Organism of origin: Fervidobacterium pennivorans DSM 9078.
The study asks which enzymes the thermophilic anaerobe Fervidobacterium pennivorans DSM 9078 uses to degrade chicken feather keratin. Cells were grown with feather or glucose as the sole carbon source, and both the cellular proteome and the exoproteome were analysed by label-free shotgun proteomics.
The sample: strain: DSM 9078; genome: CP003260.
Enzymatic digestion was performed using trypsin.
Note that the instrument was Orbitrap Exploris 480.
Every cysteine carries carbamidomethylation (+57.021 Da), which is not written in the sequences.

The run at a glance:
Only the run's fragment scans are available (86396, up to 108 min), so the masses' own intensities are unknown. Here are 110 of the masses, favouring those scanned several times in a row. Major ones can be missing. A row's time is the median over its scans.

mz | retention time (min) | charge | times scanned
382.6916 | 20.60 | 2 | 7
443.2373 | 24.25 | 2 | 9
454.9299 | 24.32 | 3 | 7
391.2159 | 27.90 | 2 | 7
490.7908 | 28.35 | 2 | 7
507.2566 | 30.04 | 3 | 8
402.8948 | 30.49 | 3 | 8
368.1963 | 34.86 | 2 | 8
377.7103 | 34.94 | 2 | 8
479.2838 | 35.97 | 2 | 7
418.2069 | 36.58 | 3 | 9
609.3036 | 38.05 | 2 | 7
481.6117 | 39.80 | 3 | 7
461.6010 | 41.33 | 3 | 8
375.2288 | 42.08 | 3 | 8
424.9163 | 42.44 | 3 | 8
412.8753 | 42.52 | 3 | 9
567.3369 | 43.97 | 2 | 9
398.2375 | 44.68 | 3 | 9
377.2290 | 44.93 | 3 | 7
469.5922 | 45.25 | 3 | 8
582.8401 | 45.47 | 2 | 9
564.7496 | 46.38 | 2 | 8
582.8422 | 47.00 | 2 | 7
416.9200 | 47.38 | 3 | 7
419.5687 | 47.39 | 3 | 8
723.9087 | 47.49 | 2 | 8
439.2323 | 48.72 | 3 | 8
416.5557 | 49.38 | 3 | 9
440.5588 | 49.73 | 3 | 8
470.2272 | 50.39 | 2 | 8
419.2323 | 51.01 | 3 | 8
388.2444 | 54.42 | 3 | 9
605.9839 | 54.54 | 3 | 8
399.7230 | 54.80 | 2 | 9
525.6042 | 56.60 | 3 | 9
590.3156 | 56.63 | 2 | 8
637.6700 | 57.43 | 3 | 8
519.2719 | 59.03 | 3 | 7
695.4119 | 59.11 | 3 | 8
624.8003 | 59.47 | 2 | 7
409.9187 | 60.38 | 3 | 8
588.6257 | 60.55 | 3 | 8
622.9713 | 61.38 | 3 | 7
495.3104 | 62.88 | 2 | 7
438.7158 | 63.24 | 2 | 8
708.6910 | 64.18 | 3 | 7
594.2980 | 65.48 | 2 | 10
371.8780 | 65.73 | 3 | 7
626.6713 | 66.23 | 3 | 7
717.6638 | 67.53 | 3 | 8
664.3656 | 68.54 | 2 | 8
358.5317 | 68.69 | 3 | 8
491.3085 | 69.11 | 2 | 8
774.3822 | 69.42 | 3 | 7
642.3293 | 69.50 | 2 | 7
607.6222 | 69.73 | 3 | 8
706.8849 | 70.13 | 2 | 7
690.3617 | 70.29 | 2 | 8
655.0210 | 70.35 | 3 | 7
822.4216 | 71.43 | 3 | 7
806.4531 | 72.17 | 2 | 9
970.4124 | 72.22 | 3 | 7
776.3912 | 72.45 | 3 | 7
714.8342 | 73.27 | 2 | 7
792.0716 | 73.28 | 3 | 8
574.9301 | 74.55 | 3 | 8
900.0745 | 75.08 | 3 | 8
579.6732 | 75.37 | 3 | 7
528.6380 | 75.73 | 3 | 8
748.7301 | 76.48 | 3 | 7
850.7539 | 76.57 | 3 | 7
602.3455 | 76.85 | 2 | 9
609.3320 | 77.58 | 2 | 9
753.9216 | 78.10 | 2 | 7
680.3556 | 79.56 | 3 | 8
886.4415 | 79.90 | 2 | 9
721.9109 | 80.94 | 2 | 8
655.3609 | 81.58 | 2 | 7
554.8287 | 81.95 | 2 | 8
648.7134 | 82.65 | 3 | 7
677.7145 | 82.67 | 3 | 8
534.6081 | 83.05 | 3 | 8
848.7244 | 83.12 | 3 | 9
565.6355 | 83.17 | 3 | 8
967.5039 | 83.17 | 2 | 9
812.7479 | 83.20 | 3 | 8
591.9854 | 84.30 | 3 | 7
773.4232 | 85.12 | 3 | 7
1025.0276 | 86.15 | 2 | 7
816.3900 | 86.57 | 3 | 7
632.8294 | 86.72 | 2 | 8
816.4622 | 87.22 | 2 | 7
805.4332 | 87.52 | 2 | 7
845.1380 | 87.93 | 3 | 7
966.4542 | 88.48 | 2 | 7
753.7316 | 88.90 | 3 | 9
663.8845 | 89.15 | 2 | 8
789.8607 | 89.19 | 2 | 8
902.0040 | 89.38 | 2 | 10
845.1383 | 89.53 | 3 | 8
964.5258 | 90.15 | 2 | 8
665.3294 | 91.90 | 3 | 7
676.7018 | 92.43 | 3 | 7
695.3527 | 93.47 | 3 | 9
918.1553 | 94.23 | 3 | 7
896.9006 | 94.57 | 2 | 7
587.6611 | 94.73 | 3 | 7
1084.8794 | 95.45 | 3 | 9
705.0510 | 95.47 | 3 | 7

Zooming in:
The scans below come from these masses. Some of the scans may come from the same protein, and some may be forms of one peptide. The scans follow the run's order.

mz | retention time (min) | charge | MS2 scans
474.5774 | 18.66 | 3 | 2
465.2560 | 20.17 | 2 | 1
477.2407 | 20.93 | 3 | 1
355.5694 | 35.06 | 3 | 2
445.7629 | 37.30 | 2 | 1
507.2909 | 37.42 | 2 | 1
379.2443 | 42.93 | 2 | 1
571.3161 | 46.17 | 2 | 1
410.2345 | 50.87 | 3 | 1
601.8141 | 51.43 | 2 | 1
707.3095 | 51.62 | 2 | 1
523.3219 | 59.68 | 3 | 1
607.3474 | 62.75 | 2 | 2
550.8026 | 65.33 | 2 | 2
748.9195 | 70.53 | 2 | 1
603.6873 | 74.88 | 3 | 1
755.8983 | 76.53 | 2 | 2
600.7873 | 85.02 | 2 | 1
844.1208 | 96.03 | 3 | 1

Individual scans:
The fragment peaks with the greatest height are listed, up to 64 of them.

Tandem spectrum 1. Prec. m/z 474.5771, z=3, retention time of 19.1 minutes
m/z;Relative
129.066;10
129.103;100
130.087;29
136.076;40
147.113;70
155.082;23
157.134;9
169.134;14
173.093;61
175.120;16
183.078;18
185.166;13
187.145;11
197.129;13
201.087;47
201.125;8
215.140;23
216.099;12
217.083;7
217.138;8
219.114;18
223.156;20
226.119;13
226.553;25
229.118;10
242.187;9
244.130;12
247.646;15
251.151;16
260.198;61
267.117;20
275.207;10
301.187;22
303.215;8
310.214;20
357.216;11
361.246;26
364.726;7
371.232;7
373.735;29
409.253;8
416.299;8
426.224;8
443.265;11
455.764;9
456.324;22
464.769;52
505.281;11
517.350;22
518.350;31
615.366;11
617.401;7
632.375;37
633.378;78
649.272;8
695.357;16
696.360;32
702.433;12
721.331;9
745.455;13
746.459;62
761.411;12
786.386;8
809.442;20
Proposed sequence: unknown

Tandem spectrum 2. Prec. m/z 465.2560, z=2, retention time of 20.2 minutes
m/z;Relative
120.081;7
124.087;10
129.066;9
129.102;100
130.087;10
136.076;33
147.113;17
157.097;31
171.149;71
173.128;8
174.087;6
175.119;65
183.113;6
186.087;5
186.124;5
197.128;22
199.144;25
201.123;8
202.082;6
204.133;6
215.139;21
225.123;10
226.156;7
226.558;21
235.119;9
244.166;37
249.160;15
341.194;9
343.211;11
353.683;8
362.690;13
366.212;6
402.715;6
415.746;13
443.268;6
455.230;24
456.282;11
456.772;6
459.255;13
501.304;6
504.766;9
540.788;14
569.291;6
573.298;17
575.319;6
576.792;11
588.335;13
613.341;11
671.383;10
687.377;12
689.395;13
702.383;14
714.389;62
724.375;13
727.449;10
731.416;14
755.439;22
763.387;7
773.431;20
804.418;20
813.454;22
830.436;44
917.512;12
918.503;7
Proposed sequence: VGANSGSLPK
P(correct): 0.99
Other candidates: none close
Source protein: 4-hydroxy-3-methylbut-2-en-1-yl diphosphate synthase (flavodoxin) (ispG, H9UCY4)
What each peak is: a2 = 129.10, y1-NH3 = 130.09, y1 = 147.11, b2 = 157.10, y2-H2O = 226.16, y2 = 244.17, y5 = 501.30, y6 = 588.34, y7 = 702.38, y9 = 830.44

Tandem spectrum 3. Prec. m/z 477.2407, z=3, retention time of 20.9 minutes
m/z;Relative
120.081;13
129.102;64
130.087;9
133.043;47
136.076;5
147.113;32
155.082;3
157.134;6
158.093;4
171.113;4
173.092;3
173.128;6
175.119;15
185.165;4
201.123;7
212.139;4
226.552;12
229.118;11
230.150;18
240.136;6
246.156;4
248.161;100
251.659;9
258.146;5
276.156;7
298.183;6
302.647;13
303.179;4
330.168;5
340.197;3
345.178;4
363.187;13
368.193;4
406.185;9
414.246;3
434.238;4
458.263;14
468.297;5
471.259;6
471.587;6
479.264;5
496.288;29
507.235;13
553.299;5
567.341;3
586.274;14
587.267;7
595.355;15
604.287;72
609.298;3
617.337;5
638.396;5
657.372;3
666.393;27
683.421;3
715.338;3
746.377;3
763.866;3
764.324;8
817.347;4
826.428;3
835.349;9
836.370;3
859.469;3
Proposed sequence: KGPNVVACPTCAR
P(correct): 0.99
Other candidates: none close
Source protein: 4-hydroxy-3-methylbut-2-en-1-yl diphosphate synthase (flavodoxin) (ispG, H9UCY4)
What each peak is: immonium C(cam) = 133.04, y1-NH3 = 158.09, y1 = 175.12, b5-NH3^2 = 240.14, y2 = 246.16, b6^2 = 298.18, y5^2 = 302.65, GPNV internal = 368.19, y3 = 406.19, b5-NH3 = 479.26, b5 = 496.29, y4 = 507.24, y5-H2O = 586.27, b6 = 595.36, y5 = 604.29, a7 = 638.40, b7 = 666.39, y6 = 764.32, y7-H2O = 817.35, b8 = 826.43, y7 = 835.35

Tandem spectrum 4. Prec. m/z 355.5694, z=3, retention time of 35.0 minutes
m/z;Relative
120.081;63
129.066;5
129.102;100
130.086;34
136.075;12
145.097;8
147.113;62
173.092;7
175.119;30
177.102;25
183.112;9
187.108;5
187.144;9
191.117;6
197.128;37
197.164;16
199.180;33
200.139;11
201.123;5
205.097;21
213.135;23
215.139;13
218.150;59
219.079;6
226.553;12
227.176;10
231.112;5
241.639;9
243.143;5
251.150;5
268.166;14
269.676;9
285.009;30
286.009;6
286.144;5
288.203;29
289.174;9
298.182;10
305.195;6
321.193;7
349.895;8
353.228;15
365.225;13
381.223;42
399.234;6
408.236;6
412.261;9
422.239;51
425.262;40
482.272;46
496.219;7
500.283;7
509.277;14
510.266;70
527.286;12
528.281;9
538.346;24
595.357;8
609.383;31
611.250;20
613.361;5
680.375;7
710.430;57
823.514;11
Proposed sequence: KLLTALHLR
P(correct): 0.99
Other candidates: none close
Source protein: 4-hydroxy-3-methylbut-2-en-1-yl diphosphate synthase (flavodoxin) (ispG, H9UCY4)
What each peak is: y1 = 175.12, y3^2 = 213.14, y4^2 = 269.68, y2 = 288.20, y5^2 = 305.20, p-NH3^3 = 349.90, y3-NH3 = 408.24, y7^2 = 412.26, y3 = 425.26, y4 = 538.35, y5 = 609.38, y6 = 710.43, y7 = 823.51

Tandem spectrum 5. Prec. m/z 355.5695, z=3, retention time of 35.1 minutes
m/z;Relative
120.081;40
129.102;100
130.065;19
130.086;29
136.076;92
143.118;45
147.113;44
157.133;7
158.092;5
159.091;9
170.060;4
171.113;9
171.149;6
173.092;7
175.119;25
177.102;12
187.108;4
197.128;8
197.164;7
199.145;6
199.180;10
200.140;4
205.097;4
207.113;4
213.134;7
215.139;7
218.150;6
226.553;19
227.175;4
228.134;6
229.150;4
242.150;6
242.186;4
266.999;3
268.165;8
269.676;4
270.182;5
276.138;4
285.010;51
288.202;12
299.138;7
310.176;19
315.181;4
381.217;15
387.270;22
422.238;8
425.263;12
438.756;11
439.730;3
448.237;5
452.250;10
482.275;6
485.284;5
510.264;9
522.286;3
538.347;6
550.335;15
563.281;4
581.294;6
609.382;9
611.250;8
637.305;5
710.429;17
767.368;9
The same precursor as scan 4 and at about the same time. Shared peaks include scan 4's y1, y2, y3, y3^2, y4, y4^2, y5 and y6.
Proposed sequence: KLLTALHLR
P(correct): 0.90
Other candidates: none close
Source protein: 4-hydroxy-3-methylbut-2-en-1-yl diphosphate synthase (flavodoxin) (ispG, H9UCY4)
What each peak is: y1-NH3 = 158.09, y1 = 175.12, y3^2 = 213.13, b2 = 242.19, y4^2 = 269.68, y2 = 288.20, y3 = 425.26, y4 = 538.35, y5 = 609.38, y6 = 710.43

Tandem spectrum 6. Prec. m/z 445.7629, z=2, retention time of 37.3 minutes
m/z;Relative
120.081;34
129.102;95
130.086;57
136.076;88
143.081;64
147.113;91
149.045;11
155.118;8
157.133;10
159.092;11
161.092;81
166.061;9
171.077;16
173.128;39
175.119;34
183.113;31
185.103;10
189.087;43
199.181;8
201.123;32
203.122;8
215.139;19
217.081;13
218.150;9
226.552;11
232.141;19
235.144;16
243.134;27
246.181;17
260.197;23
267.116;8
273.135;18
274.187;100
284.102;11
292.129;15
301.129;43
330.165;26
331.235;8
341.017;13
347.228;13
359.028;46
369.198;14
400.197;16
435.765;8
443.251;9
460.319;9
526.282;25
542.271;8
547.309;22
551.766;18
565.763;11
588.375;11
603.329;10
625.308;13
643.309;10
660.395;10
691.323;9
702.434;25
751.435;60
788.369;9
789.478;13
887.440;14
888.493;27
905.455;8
Proposed sequence: TSSELILK
P(correct): 0.95
Other candidates: none close
Source protein: 2-polyprenylphenol hydroxylase-like oxidoreductase (Ferpe_0434, H9UAN1)
What each peak is: y1-H2O = 129.10, y1-NH3 = 130.09, y1 = 147.11, a2 = 161.09, b2-H2O = 171.08, b2 = 189.09, y2 = 260.20, SEL internal = 330.17, SELI internal = 443.25, y6 = 702.43, y7 = 789.48

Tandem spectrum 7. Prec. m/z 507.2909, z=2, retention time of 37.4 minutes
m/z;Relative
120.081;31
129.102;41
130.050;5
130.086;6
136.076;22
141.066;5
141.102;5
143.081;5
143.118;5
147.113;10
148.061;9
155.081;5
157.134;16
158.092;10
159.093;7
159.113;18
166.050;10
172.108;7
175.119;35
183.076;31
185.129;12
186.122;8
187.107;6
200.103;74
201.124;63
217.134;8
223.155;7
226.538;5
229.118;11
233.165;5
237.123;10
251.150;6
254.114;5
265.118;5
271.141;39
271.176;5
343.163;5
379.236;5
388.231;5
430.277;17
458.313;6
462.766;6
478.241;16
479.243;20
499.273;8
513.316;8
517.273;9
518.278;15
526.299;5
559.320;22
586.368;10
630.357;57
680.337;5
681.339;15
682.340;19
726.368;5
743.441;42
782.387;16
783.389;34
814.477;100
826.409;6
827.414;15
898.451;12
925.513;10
Proposed sequence: AQALAEAALR
P(correct): 0.99
Other candidates: none close
Source protein: 4-hydroxy-3-methylbut-2-en-1-yl diphosphate synthase (flavodoxin) (ispG, H9UCY4)
What each peak is: AA internal = 143.08, AL-CO internal = 157.13, y1-NH3 = 158.09, a2 = 172.11, y1 = 175.12, b2-NH3 = 183.08, AL internal = 185.13, b2 = 200.10, b3-NH3 = 254.11, b3 = 271.14, y2-NH3 = 271.18, AEAA internal = 343.16, y4 = 430.28, y9-H2O^2 = 462.77, y5 = 559.32, y6 = 630.36, y7 = 743.44, y8 = 814.48, y9-NH3 = 925.51

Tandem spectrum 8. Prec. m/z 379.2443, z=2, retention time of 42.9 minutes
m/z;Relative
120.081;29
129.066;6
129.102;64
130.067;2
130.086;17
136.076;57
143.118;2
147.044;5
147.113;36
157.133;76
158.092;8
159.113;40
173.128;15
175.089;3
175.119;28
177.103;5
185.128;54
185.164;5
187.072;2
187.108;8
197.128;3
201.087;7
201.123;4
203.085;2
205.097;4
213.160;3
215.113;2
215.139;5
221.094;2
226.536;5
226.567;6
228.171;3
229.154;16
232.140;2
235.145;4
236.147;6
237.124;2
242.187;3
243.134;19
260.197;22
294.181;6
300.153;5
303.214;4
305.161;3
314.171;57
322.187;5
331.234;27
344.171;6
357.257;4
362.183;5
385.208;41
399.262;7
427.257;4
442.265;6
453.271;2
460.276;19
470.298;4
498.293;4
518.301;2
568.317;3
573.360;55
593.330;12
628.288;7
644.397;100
Proposed sequence: IALEAIK
P(correct): 0.75
Other candidates: IAIEAIK, 0.25
Source protein: 4-hydroxy-3-methylbut-2-en-1-yl diphosphate synthase (flavodoxin) (ispG, H9UCY4)
What each peak is for the first candidate: y1-H2O = 129.10, y1-NH3 = 130.09, y1 = 147.11, a2 = 157.13, b2 = 185.13, EA internal = 201.09, LE-CO internal = 215.14, y2-H2O = 242.19, LE internal = 243.13, y2 = 260.20, ALE internal = 314.17, y3 = 331.23, ALEA internal = 385.21, a4 = 399.26, b4 = 427.26, y4-H2O = 442.27, y4 = 460.28, a5 = 470.30, b5 = 498.29, y5 = 573.36, y6 = 644.40

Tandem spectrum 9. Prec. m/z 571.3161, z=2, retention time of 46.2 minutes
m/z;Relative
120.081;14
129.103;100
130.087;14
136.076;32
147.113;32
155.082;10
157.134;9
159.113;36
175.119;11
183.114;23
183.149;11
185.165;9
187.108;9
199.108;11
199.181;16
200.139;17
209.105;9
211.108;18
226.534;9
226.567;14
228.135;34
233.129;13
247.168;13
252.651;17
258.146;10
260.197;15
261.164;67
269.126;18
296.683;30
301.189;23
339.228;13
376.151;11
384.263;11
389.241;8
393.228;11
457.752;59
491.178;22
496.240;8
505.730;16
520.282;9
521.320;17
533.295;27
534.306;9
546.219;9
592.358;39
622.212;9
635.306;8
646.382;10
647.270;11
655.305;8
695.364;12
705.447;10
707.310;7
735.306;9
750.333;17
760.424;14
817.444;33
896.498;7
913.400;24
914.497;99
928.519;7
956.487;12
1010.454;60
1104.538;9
Proposed sequence: INPGNIGSELK
P(correct): 0.99
Other candidates: none close
Source protein: 4-hydroxy-3-methylbut-2-en-1-yl diphosphate synthase (flavodoxin) (ispG, H9UCY4)
What each peak is: y1-H2O = 129.10, y1-NH3 = 130.09, y1 = 147.11, a2 = 200.14, b2-NH3 = 211.11, b2 = 228.14, y5-H2O^2 = 258.15, y2 = 260.20, NPG internal = 269.13, y3 = 389.24, y9^2 = 457.75, y5 = 533.30, y6 = 646.38, y7 = 760.42, y8 = 817.44, y9 = 914.50
Looks chimeric with: KAIAHAIPYDDMLEK [z=3] - b4 = 384.26, y4 = 520.28, b5 = 521.32, b6 = 592.36, y5 = 635.31, b7 = 705.45, y6 = 750.33, y7 = 913.40, y8 = 1010.45

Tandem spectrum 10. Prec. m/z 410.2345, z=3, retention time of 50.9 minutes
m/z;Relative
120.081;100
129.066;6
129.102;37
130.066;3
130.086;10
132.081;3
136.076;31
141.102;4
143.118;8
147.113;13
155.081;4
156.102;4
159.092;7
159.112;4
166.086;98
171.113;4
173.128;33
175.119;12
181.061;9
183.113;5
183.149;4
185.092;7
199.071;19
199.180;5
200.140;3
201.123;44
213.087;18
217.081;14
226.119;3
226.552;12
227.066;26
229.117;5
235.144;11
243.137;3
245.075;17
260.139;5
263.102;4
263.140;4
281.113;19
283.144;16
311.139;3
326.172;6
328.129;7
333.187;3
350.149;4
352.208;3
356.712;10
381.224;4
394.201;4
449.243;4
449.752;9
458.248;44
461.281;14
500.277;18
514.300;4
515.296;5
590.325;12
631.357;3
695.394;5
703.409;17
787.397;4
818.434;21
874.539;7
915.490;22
Proposed sequence: ISLPDLESARK
P(correct): 0.99
Other candidates: none close
Source protein: 4-hydroxy-3-methylbut-2-en-1-yl diphosphate synthase (flavodoxin) (ispG, H9UCY4)
What each peak is: y1-H2O = 129.10, y1-NH3 = 130.09, y1 = 147.11, a2 = 173.13, b2-H2O = 183.11, b2 = 201.12, LPD internal = 326.17, y6^2 = 352.21, y8-H2O^2 = 449.24, y8^2 = 458.25, y4 = 461.28, y5 = 590.33, y6 = 703.41, y7 = 818.43, y8 = 915.49

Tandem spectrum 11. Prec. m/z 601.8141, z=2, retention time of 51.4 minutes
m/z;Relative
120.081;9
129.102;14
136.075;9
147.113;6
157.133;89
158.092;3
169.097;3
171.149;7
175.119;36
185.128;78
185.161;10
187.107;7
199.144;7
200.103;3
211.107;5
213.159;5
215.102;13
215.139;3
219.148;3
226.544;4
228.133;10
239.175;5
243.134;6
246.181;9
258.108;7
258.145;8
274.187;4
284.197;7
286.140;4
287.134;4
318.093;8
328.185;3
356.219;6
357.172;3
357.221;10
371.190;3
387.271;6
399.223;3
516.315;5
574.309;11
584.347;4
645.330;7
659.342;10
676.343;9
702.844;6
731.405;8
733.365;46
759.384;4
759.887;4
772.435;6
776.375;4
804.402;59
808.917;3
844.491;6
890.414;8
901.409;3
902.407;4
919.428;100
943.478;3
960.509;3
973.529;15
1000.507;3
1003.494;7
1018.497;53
Proposed sequence: ALVDAGCEIVR
P(correct): 0.99
Other candidates: none close
Source protein: 4-hydroxy-3-methylbut-2-en-1-yl diphosphate synthase (flavodoxin) (ispG, H9UCY4)
What each peak is: a2 = 157.13, y1-NH3 = 158.09, y1 = 175.12, b2 = 185.13, VD-CO internal = 187.11, LV internal = 213.16, VD internal = 215.10, EI-CO internal = 215.14, EI internal = 243.13, y2 = 274.19, b3 = 284.20, VDA internal = 286.14, LVD internal = 328.19, y3 = 387.27, b4 = 399.22, y4 = 516.32, y5 = 676.34, y6 = 733.37, y7 = 804.40, y8-NH3 = 902.41, y8 = 919.43, y9 = 1018.50

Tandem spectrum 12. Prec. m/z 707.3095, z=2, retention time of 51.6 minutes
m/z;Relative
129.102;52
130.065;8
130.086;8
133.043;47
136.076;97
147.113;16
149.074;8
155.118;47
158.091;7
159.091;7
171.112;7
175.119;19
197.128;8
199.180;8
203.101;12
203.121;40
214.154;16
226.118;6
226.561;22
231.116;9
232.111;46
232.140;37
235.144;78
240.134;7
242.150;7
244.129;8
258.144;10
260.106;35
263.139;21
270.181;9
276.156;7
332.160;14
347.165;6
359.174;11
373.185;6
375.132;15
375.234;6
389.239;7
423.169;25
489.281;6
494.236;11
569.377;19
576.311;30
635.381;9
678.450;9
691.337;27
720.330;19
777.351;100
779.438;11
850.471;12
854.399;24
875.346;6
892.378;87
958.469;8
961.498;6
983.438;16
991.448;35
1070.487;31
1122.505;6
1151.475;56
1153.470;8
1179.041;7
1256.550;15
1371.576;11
Proposed sequence: YVCVDGPEFDGR
P(correct): 0.99
Other candidates: none close
Source protein: 2-polyprenylphenol hydroxylase-like oxidoreductase (Ferpe_0434, H9UAN1)
What each peak is: immonium C(cam) = 133.04, immonium Y = 136.08, y1-NH3 = 158.09, y1 = 175.12, VC-CO internal = 232.11, y2 = 232.14, a2 = 235.14, VC internal = 260.11, b2 = 263.14, y3 = 347.17, VCV internal = 359.17, CVD internal = 375.13, b3 = 423.17, y4 = 494.24, y6 = 720.33, y7 = 777.35, y8-NH3 = 875.35, y8 = 892.38, y9 = 991.45, y10 = 1151.48

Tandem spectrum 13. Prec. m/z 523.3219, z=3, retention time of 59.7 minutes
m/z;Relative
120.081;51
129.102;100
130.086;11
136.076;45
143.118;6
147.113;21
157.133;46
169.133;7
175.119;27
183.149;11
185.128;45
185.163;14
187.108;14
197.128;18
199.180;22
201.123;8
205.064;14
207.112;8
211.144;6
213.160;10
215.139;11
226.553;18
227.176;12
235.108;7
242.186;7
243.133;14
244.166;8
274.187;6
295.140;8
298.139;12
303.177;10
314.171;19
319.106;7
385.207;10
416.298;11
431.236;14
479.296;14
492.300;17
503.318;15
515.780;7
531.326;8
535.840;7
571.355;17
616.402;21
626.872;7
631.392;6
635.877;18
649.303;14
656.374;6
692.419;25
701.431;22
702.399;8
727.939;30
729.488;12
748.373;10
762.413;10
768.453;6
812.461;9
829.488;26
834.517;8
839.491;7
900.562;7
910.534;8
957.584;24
Proposed sequence: IALEAIKQGIDKIR
P(correct): 0.99
Other candidates: none close
Source protein: 4-hydroxy-3-methylbut-2-en-1-yl diphosphate synthase (flavodoxin) (ispG, H9UCY4)
What each peak is: a2 = 157.13, y1 = 175.12, b2 = 185.13, ALE internal = 314.17, ALEA internal = 385.21, y3 = 416.30, y8^2 = 479.30, y4 = 531.33, y9^2 = 535.84, y10^2 = 571.36, y11-H2O^2 = 626.87, y11^2 = 635.88, y12^2 = 692.42, y6 = 701.43, y13^2 = 727.94, y7-NH3 = 812.46, y7 = 829.49, y8 = 957.58

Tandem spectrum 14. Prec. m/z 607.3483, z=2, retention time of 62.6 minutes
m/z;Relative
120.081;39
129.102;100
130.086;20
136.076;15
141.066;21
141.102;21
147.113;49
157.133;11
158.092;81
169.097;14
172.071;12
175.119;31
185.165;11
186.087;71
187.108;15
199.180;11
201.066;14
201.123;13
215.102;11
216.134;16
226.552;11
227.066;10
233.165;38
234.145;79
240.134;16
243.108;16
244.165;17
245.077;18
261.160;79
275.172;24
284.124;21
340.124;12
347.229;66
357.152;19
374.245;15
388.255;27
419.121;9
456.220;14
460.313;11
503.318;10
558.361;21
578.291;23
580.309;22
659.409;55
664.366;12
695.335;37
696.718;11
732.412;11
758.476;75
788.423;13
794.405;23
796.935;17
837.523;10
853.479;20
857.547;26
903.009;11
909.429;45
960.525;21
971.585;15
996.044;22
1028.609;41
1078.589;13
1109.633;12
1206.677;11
Proposed sequence: NAGNVVTGILGAK
P(correct): 0.99
Other candidates: none close
Source protein: 2-polyprenylphenol hydroxylase-like oxidoreductase (Ferpe_0434, H9UAN1)
What each peak is: y1-H2O = 129.10, y1-NH3 = 130.09, y1 = 147.11, a2 = 158.09, b2 = 186.09, y2-NH3 = 201.12, b3 = 243.11, y3 = 275.17, b4-NH3 = 340.12, b4 = 357.15, y4 = 388.26, b5 = 456.22, y6 = 558.36, y7 = 659.41, y8 = 758.48, y9 = 857.55, y10 = 971.59, y11 = 1028.61

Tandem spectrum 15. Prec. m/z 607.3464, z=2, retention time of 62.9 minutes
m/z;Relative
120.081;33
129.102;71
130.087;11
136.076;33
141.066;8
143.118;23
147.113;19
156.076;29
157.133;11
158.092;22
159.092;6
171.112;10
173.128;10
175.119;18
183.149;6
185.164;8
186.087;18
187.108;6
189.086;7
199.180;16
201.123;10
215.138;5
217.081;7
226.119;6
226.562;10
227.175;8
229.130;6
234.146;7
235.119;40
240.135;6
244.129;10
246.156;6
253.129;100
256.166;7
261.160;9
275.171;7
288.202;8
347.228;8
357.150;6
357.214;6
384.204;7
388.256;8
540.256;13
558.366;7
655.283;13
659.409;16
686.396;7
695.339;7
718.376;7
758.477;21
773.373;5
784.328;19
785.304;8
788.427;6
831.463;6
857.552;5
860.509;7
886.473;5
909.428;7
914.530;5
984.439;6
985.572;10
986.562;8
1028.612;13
The same precursor as scan 14 and at about the same time. The peaks in common include that scan's y1, y3, y4, y6, y7, y8, y9 and y11.
Proposed sequence: NAGNVVTGILGAK
P(correct): 0.99
Other candidates: none close
Source protein: 2-polyprenylphenol hydroxylase-like oxidoreductase (Ferpe_0434, H9UAN1)
What each peak is: y1-H2O = 129.10, y1-NH3 = 130.09, y1 = 147.11, a2 = 158.09, b2 = 186.09, y2-NH3 = 201.12, y3 = 275.17, b4 = 357.15, y4 = 388.26, y6 = 558.37, y7 = 659.41, y8 = 758.48, y9 = 857.55, y11 = 1028.61

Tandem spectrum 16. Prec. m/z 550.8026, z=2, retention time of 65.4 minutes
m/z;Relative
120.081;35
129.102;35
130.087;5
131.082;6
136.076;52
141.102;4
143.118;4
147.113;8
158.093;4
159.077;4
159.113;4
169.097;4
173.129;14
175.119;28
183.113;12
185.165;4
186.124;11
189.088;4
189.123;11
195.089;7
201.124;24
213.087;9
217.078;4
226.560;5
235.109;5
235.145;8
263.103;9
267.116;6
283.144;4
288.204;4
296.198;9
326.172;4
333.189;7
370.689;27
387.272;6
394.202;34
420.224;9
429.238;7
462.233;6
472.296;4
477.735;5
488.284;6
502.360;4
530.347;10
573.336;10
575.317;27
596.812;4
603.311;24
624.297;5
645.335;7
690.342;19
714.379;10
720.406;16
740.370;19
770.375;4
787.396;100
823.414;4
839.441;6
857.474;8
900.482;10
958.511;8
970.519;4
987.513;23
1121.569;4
Relative to scan 10, this peptide measures about 128.09 Da lighter. Shared peaks include scan 10's b2. Shifted by that mass: that scan's y4 to 333.19 (y3 here), y5 to 462.23 (y4 here), y6 to 575.32 (y5 here), y7 to 690.34 (y6 here), y8 to 787.40 (y7 here).
Proposed sequence: ISLPDLESAR
P(correct): 0.99
Other candidates: none close
Source protein: 4-hydroxy-3-methylbut-2-en-1-yl diphosphate synthase (flavodoxin) (ispG, H9UCY4)
What each peak is: SA-CO internal = 131.08, y1-NH3 = 158.09, SA internal = 159.08, a2 = 173.13, y1 = 175.12, b2-H2O = 183.11, b2 = 201.12, PD internal = 213.09, b3-H2O = 296.20, LPD internal = 326.17, y3 = 333.19, y7^2 = 394.20, y4 = 462.23, y5 = 575.32, y6 = 690.34, y7-NH3 = 770.38, y7 = 787.40, y8 = 900.48, y9 = 987.51

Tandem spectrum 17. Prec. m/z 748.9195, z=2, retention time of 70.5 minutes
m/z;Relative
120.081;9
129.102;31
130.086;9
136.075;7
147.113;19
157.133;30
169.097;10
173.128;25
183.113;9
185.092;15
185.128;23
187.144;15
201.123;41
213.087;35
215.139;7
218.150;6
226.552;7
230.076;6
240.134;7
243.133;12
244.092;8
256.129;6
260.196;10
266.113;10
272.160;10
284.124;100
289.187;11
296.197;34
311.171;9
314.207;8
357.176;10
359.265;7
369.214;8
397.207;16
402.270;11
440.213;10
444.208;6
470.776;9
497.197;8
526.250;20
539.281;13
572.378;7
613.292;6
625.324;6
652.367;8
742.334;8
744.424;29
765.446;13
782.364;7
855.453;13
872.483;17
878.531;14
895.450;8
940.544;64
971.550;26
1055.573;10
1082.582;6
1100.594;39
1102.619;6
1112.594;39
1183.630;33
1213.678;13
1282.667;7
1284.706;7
Proposed sequence: ISIAGDPVNEVIAAK
P(correct): 0.99
Other candidates: none close
Source protein: 4-hydroxy-3-methylbut-2-en-1-yl diphosphate synthase (flavodoxin) (ispG, H9UCY4)
What each peak is: y1-H2O = 129.10, y1-NH3 = 130.09, y1 = 147.11, a2 = 173.13, b2-H2O = 183.11, b2 = 201.12, y2 = 218.15, AGD internal = 244.09, y3-NH3 = 272.16, y3 = 289.19, b3-H2O = 296.20, PVN internal = 311.17, b3 = 314.21, IAGD internal = 357.18, y4 = 402.27, PVNE internal = 440.21, y9^2 = 470.78, b6-H2O = 539.28, PVNEVI internal = 652.37, y7 = 744.42, y9 = 940.54, y10 = 1055.57, y11 = 1112.59, y12 = 1183.63

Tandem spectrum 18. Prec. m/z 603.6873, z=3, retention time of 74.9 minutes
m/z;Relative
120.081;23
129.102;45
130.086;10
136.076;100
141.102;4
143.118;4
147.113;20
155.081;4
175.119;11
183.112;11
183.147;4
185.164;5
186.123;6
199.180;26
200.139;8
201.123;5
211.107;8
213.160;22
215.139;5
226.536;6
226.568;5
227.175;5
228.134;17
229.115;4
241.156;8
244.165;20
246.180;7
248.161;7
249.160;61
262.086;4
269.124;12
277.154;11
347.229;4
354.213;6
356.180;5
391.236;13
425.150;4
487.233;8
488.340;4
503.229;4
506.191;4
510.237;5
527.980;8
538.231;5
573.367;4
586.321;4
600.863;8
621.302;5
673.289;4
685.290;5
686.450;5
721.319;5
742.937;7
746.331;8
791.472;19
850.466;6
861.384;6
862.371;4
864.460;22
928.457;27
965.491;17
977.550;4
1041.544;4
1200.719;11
Compared with scan 9, this peptide measures about 667.42 Da heavier. Shared peaks include scan 9's b2 and y1. Moved by the same mass: that scan's y5 to 1200.72 (y11 here).
Proposed sequence: INPGNIGSELKIVEVVK
P(correct): 0.90
Other candidates: none close
Source protein: 4-hydroxy-3-methylbut-2-en-1-yl diphosphate synthase (flavodoxin) (ispG, H9UCY4)
What each peak is: y1-H2O = 129.10, y1-NH3 = 130.09, y1 = 147.11, a2 = 200.14, b2-NH3 = 211.11, b2 = 228.13, y2 = 246.18, y15^3 = 527.98, y11^2 = 600.86, y6 = 686.45, y14^2 = 742.94, y11 = 1200.72
Looks chimeric with: YLGGM[Oxidation]YIFPK [z=2] - y2 = 244.17, b2 = 277.15, y3 = 391.24, b5 = 538.23, y8 = 928.46, y9 = 1041.54

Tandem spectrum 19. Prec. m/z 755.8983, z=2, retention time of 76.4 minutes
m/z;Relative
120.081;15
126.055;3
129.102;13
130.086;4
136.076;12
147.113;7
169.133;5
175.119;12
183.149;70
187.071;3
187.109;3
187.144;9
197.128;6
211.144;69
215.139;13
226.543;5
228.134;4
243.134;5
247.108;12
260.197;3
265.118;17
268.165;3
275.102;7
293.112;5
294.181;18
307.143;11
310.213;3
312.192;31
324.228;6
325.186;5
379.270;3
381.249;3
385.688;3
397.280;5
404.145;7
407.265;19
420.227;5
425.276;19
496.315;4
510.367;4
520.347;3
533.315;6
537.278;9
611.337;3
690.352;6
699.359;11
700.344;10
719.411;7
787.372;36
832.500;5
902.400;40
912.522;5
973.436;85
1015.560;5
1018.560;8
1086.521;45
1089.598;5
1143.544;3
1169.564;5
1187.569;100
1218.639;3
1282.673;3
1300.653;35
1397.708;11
Proposed sequence: IPITIADSYGSAFR
P(correct): 0.99
Other candidates: none close
Source protein: 2-polyprenylphenol hydroxylase-like oxidoreductase (Ferpe_0434, H9UAN1)
What each peak is: immonium F = 120.08, immonium Y = 136.08, y1 = 175.12, a2 = 183.15, AD internal = 187.07, IT-CO internal = 187.14, IT-H2O internal = 197.13, b2 = 211.14, IT internal = 215.14, PIT-H2O internal = 294.18, PIT internal = 312.19, b3 = 324.23, a4 = 397.28, b4-H2O = 407.27, b4 = 425.28, PITIA internal = 496.32, b5-H2O = 520.35, y5 = 537.28, PITIAD internal = 611.34, y13-H2O^2 = 690.35, y13^2 = 699.36, y6 = 700.34, y7 = 787.37, y8 = 902.40, y9 = 973.44, y10 = 1086.52, y11-H2O = 1169.56, y11 = 1187.57, y12 = 1300.65, y13 = 1397.71

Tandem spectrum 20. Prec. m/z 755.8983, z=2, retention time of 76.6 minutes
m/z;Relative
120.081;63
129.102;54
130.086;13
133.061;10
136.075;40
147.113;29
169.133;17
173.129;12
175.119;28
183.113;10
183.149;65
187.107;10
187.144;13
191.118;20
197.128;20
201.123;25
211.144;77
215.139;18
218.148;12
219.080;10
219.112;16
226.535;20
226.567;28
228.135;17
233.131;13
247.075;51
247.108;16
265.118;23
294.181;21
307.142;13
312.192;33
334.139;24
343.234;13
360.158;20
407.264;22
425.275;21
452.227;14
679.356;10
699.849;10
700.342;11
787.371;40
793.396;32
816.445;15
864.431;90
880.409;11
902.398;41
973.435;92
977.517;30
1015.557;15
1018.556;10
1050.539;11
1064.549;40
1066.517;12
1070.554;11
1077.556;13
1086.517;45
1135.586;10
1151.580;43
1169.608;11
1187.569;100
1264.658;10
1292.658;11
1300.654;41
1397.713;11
Same precursor as scan 19 and at about the same time. Shared peaks include that scan's y6, y7, y8, y9, y10, y11, y12 and y13.
Proposed sequence: IPITIADSYGSAFR
P(correct): 0.99
Other candidates: none close
Source protein: 2-polyprenylphenol hydroxylase-like oxidoreductase (Ferpe_0434, H9UAN1)
What each peak is: immonium F = 120.08, immonium Y = 136.08, y1 = 175.12, a2 = 183.15, IT-CO internal = 187.14, AF-CO internal = 191.12, IT-H2O internal = 197.13, b2 = 211.14, IT internal = 215.14, AF internal = 219.11, PIT-H2O internal = 294.18, PIT internal = 312.19, b4-H2O = 407.26, b4 = 425.28, y6 = 700.34, y7 = 787.37, y8 = 902.40, y9 = 973.44, y10 = 1086.52, y11 = 1187.57, y12 = 1300.65, y13 = 1397.71

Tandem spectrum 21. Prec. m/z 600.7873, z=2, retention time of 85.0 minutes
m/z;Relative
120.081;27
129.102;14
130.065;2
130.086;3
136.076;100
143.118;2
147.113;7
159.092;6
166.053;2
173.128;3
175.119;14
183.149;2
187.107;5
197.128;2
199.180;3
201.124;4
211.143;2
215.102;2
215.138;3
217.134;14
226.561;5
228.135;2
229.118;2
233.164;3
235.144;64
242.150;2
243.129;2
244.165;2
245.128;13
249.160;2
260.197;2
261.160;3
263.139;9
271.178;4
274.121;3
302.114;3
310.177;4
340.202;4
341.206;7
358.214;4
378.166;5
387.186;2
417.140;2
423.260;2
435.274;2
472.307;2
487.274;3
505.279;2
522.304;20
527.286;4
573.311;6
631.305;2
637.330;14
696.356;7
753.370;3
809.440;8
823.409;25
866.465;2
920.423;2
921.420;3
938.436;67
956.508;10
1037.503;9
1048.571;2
Proposed sequence: YVDWDSFIR
P(correct): 0.99
Other candidates: none close
Source protein: 2-polyprenylphenol hydroxylase-like oxidoreductase (Ferpe_0434, H9UAN1)
What each peak is: immonium F = 120.08, immonium Y = 136.08, immonium W = 159.09, y1 = 175.12, VD-CO internal = 187.11, VD internal = 215.10, FI-CO internal = 233.16, a2 = 235.14, b2-H2O = 245.13, FI internal = 261.16, b2 = 263.14, y2-NH3 = 271.18, DW-CO internal = 274.12, DW internal = 302.11, b3 = 378.17, DWD internal = 417.14, y3 = 435.27, y4-NH3 = 505.28, y4 = 522.30, y5 = 637.33, y6 = 823.41, y7-H2O = 920.42, y7 = 938.44, y8 = 1037.50

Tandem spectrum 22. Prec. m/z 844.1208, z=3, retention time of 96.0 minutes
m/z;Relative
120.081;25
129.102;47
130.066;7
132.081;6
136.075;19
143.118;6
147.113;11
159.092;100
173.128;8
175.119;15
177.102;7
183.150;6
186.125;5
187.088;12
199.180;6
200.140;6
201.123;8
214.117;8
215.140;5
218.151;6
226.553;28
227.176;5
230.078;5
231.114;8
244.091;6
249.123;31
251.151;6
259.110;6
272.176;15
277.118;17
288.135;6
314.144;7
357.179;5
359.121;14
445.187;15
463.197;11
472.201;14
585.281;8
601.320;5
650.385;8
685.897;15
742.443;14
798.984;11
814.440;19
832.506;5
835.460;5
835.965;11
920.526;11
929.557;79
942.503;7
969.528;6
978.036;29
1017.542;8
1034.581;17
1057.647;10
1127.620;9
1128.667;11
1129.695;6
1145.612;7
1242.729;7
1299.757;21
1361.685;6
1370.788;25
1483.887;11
Proposed sequence: EFWIDNELIAGNAKPGQFVIIR
P(correct): 0.99
Other candidates: none close
Source protein: 2-polyprenylphenol hydroxylase-like oxidoreductase (Ferpe_0434, H9UAN1)
What each peak is: immonium F = 120.08, immonium W = 159.09, y1 = 175.12, LI-CO internal = 199.18, AK internal = 200.14, LI internal = 227.18, DN internal = 230.08, NE internal = 244.09, a2 = 249.12, b2-H2O = 259.11, b2 = 277.12, AGNA internal = 314.14, NEL internal = 357.18, DNE internal = 359.12, b3-H2O = 445.19, b3 = 463.20, IDNE internal = 472.20, y12^2 = 650.39, y13^2 = 685.90, y14^2 = 742.44, y15^2 = 798.98, y7 = 832.51, y17^2 = 920.53, y8 = 929.56, y18-NH3^2 = 969.53, y18^2 = 978.04, y19^2 = 1034.58, y9 = 1057.65, y20^2 = 1127.62, y11 = 1242.73, y12 = 1299.76, y13 = 1370.79, y14 = 1483.89

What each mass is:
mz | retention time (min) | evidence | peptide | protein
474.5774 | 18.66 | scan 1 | unknown | -
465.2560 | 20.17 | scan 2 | VGANSGSLPK | ispG
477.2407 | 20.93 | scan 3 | KGPNVVACPTCAR | ispG
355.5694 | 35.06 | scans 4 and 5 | KLLTALHLR | ispG
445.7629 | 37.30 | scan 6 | TSSELILK | 2-polyprenylphenol hydroxylase-like oxidoreductase (H9UAN1)
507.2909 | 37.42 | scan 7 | AQALAEAALR | ispG
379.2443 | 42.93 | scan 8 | IALEAIK (I or L uncertain) | ispG
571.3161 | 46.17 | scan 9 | INPGNIGSELK | ispG
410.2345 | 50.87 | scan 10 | ISLPDLESARK | ispG
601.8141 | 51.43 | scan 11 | ALVDAGCEIVR | ispG
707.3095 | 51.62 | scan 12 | YVCVDGPEFDGR | 2-polyprenylphenol hydroxylase-like oxidoreductase (H9UAN1)
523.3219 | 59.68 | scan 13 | IALEAIKQGIDKIR | ispG
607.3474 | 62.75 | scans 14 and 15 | NAGNVVTGILGAK | 2-polyprenylphenol hydroxylase-like oxidoreductase (H9UAN1)
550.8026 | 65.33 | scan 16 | ISLPDLESAR | ispG
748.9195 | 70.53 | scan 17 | ISIAGDPVNEVIAAK | ispG
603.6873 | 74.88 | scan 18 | INPGNIGSELKIVEVVK | ispG
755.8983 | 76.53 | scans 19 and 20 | IPITIADSYGSAFR | 2-polyprenylphenol hydroxylase-like oxidoreductase (H9UAN1)
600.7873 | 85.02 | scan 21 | YVDWDSFIR | 2-polyprenylphenol hydroxylase-like oxidoreductase (H9UAN1)
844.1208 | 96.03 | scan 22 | EFWIDNELIAGNAKPGQFVIIR | 2-polyprenylphenol hydroxylase-like oxidoreductase (H9UAN1)

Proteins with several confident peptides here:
- Scans 2, 3, 4, 5, 7, 8, 9, 10, 11, 13, 16, 17 and 18: 12 peptides of 4-hydroxy-3-methylbut-2-en-1-yl diphosphate synthase (flavodoxin) (ispG, H9UCY4). These scans cover residues 48-69, 96-126, 137-146, 154-163 and 238-274 of its 366 residues.
- Scans 6, 12, 14, 15, 19, 20, 21 and 22: 6 peptides of 2-polyprenylphenol hydroxylase-like oxidoreductase (Ferpe_0434, H9UAN1). These scans cover residues 21-42, 50-63, 125-145 and 244-264 of its 290 residues.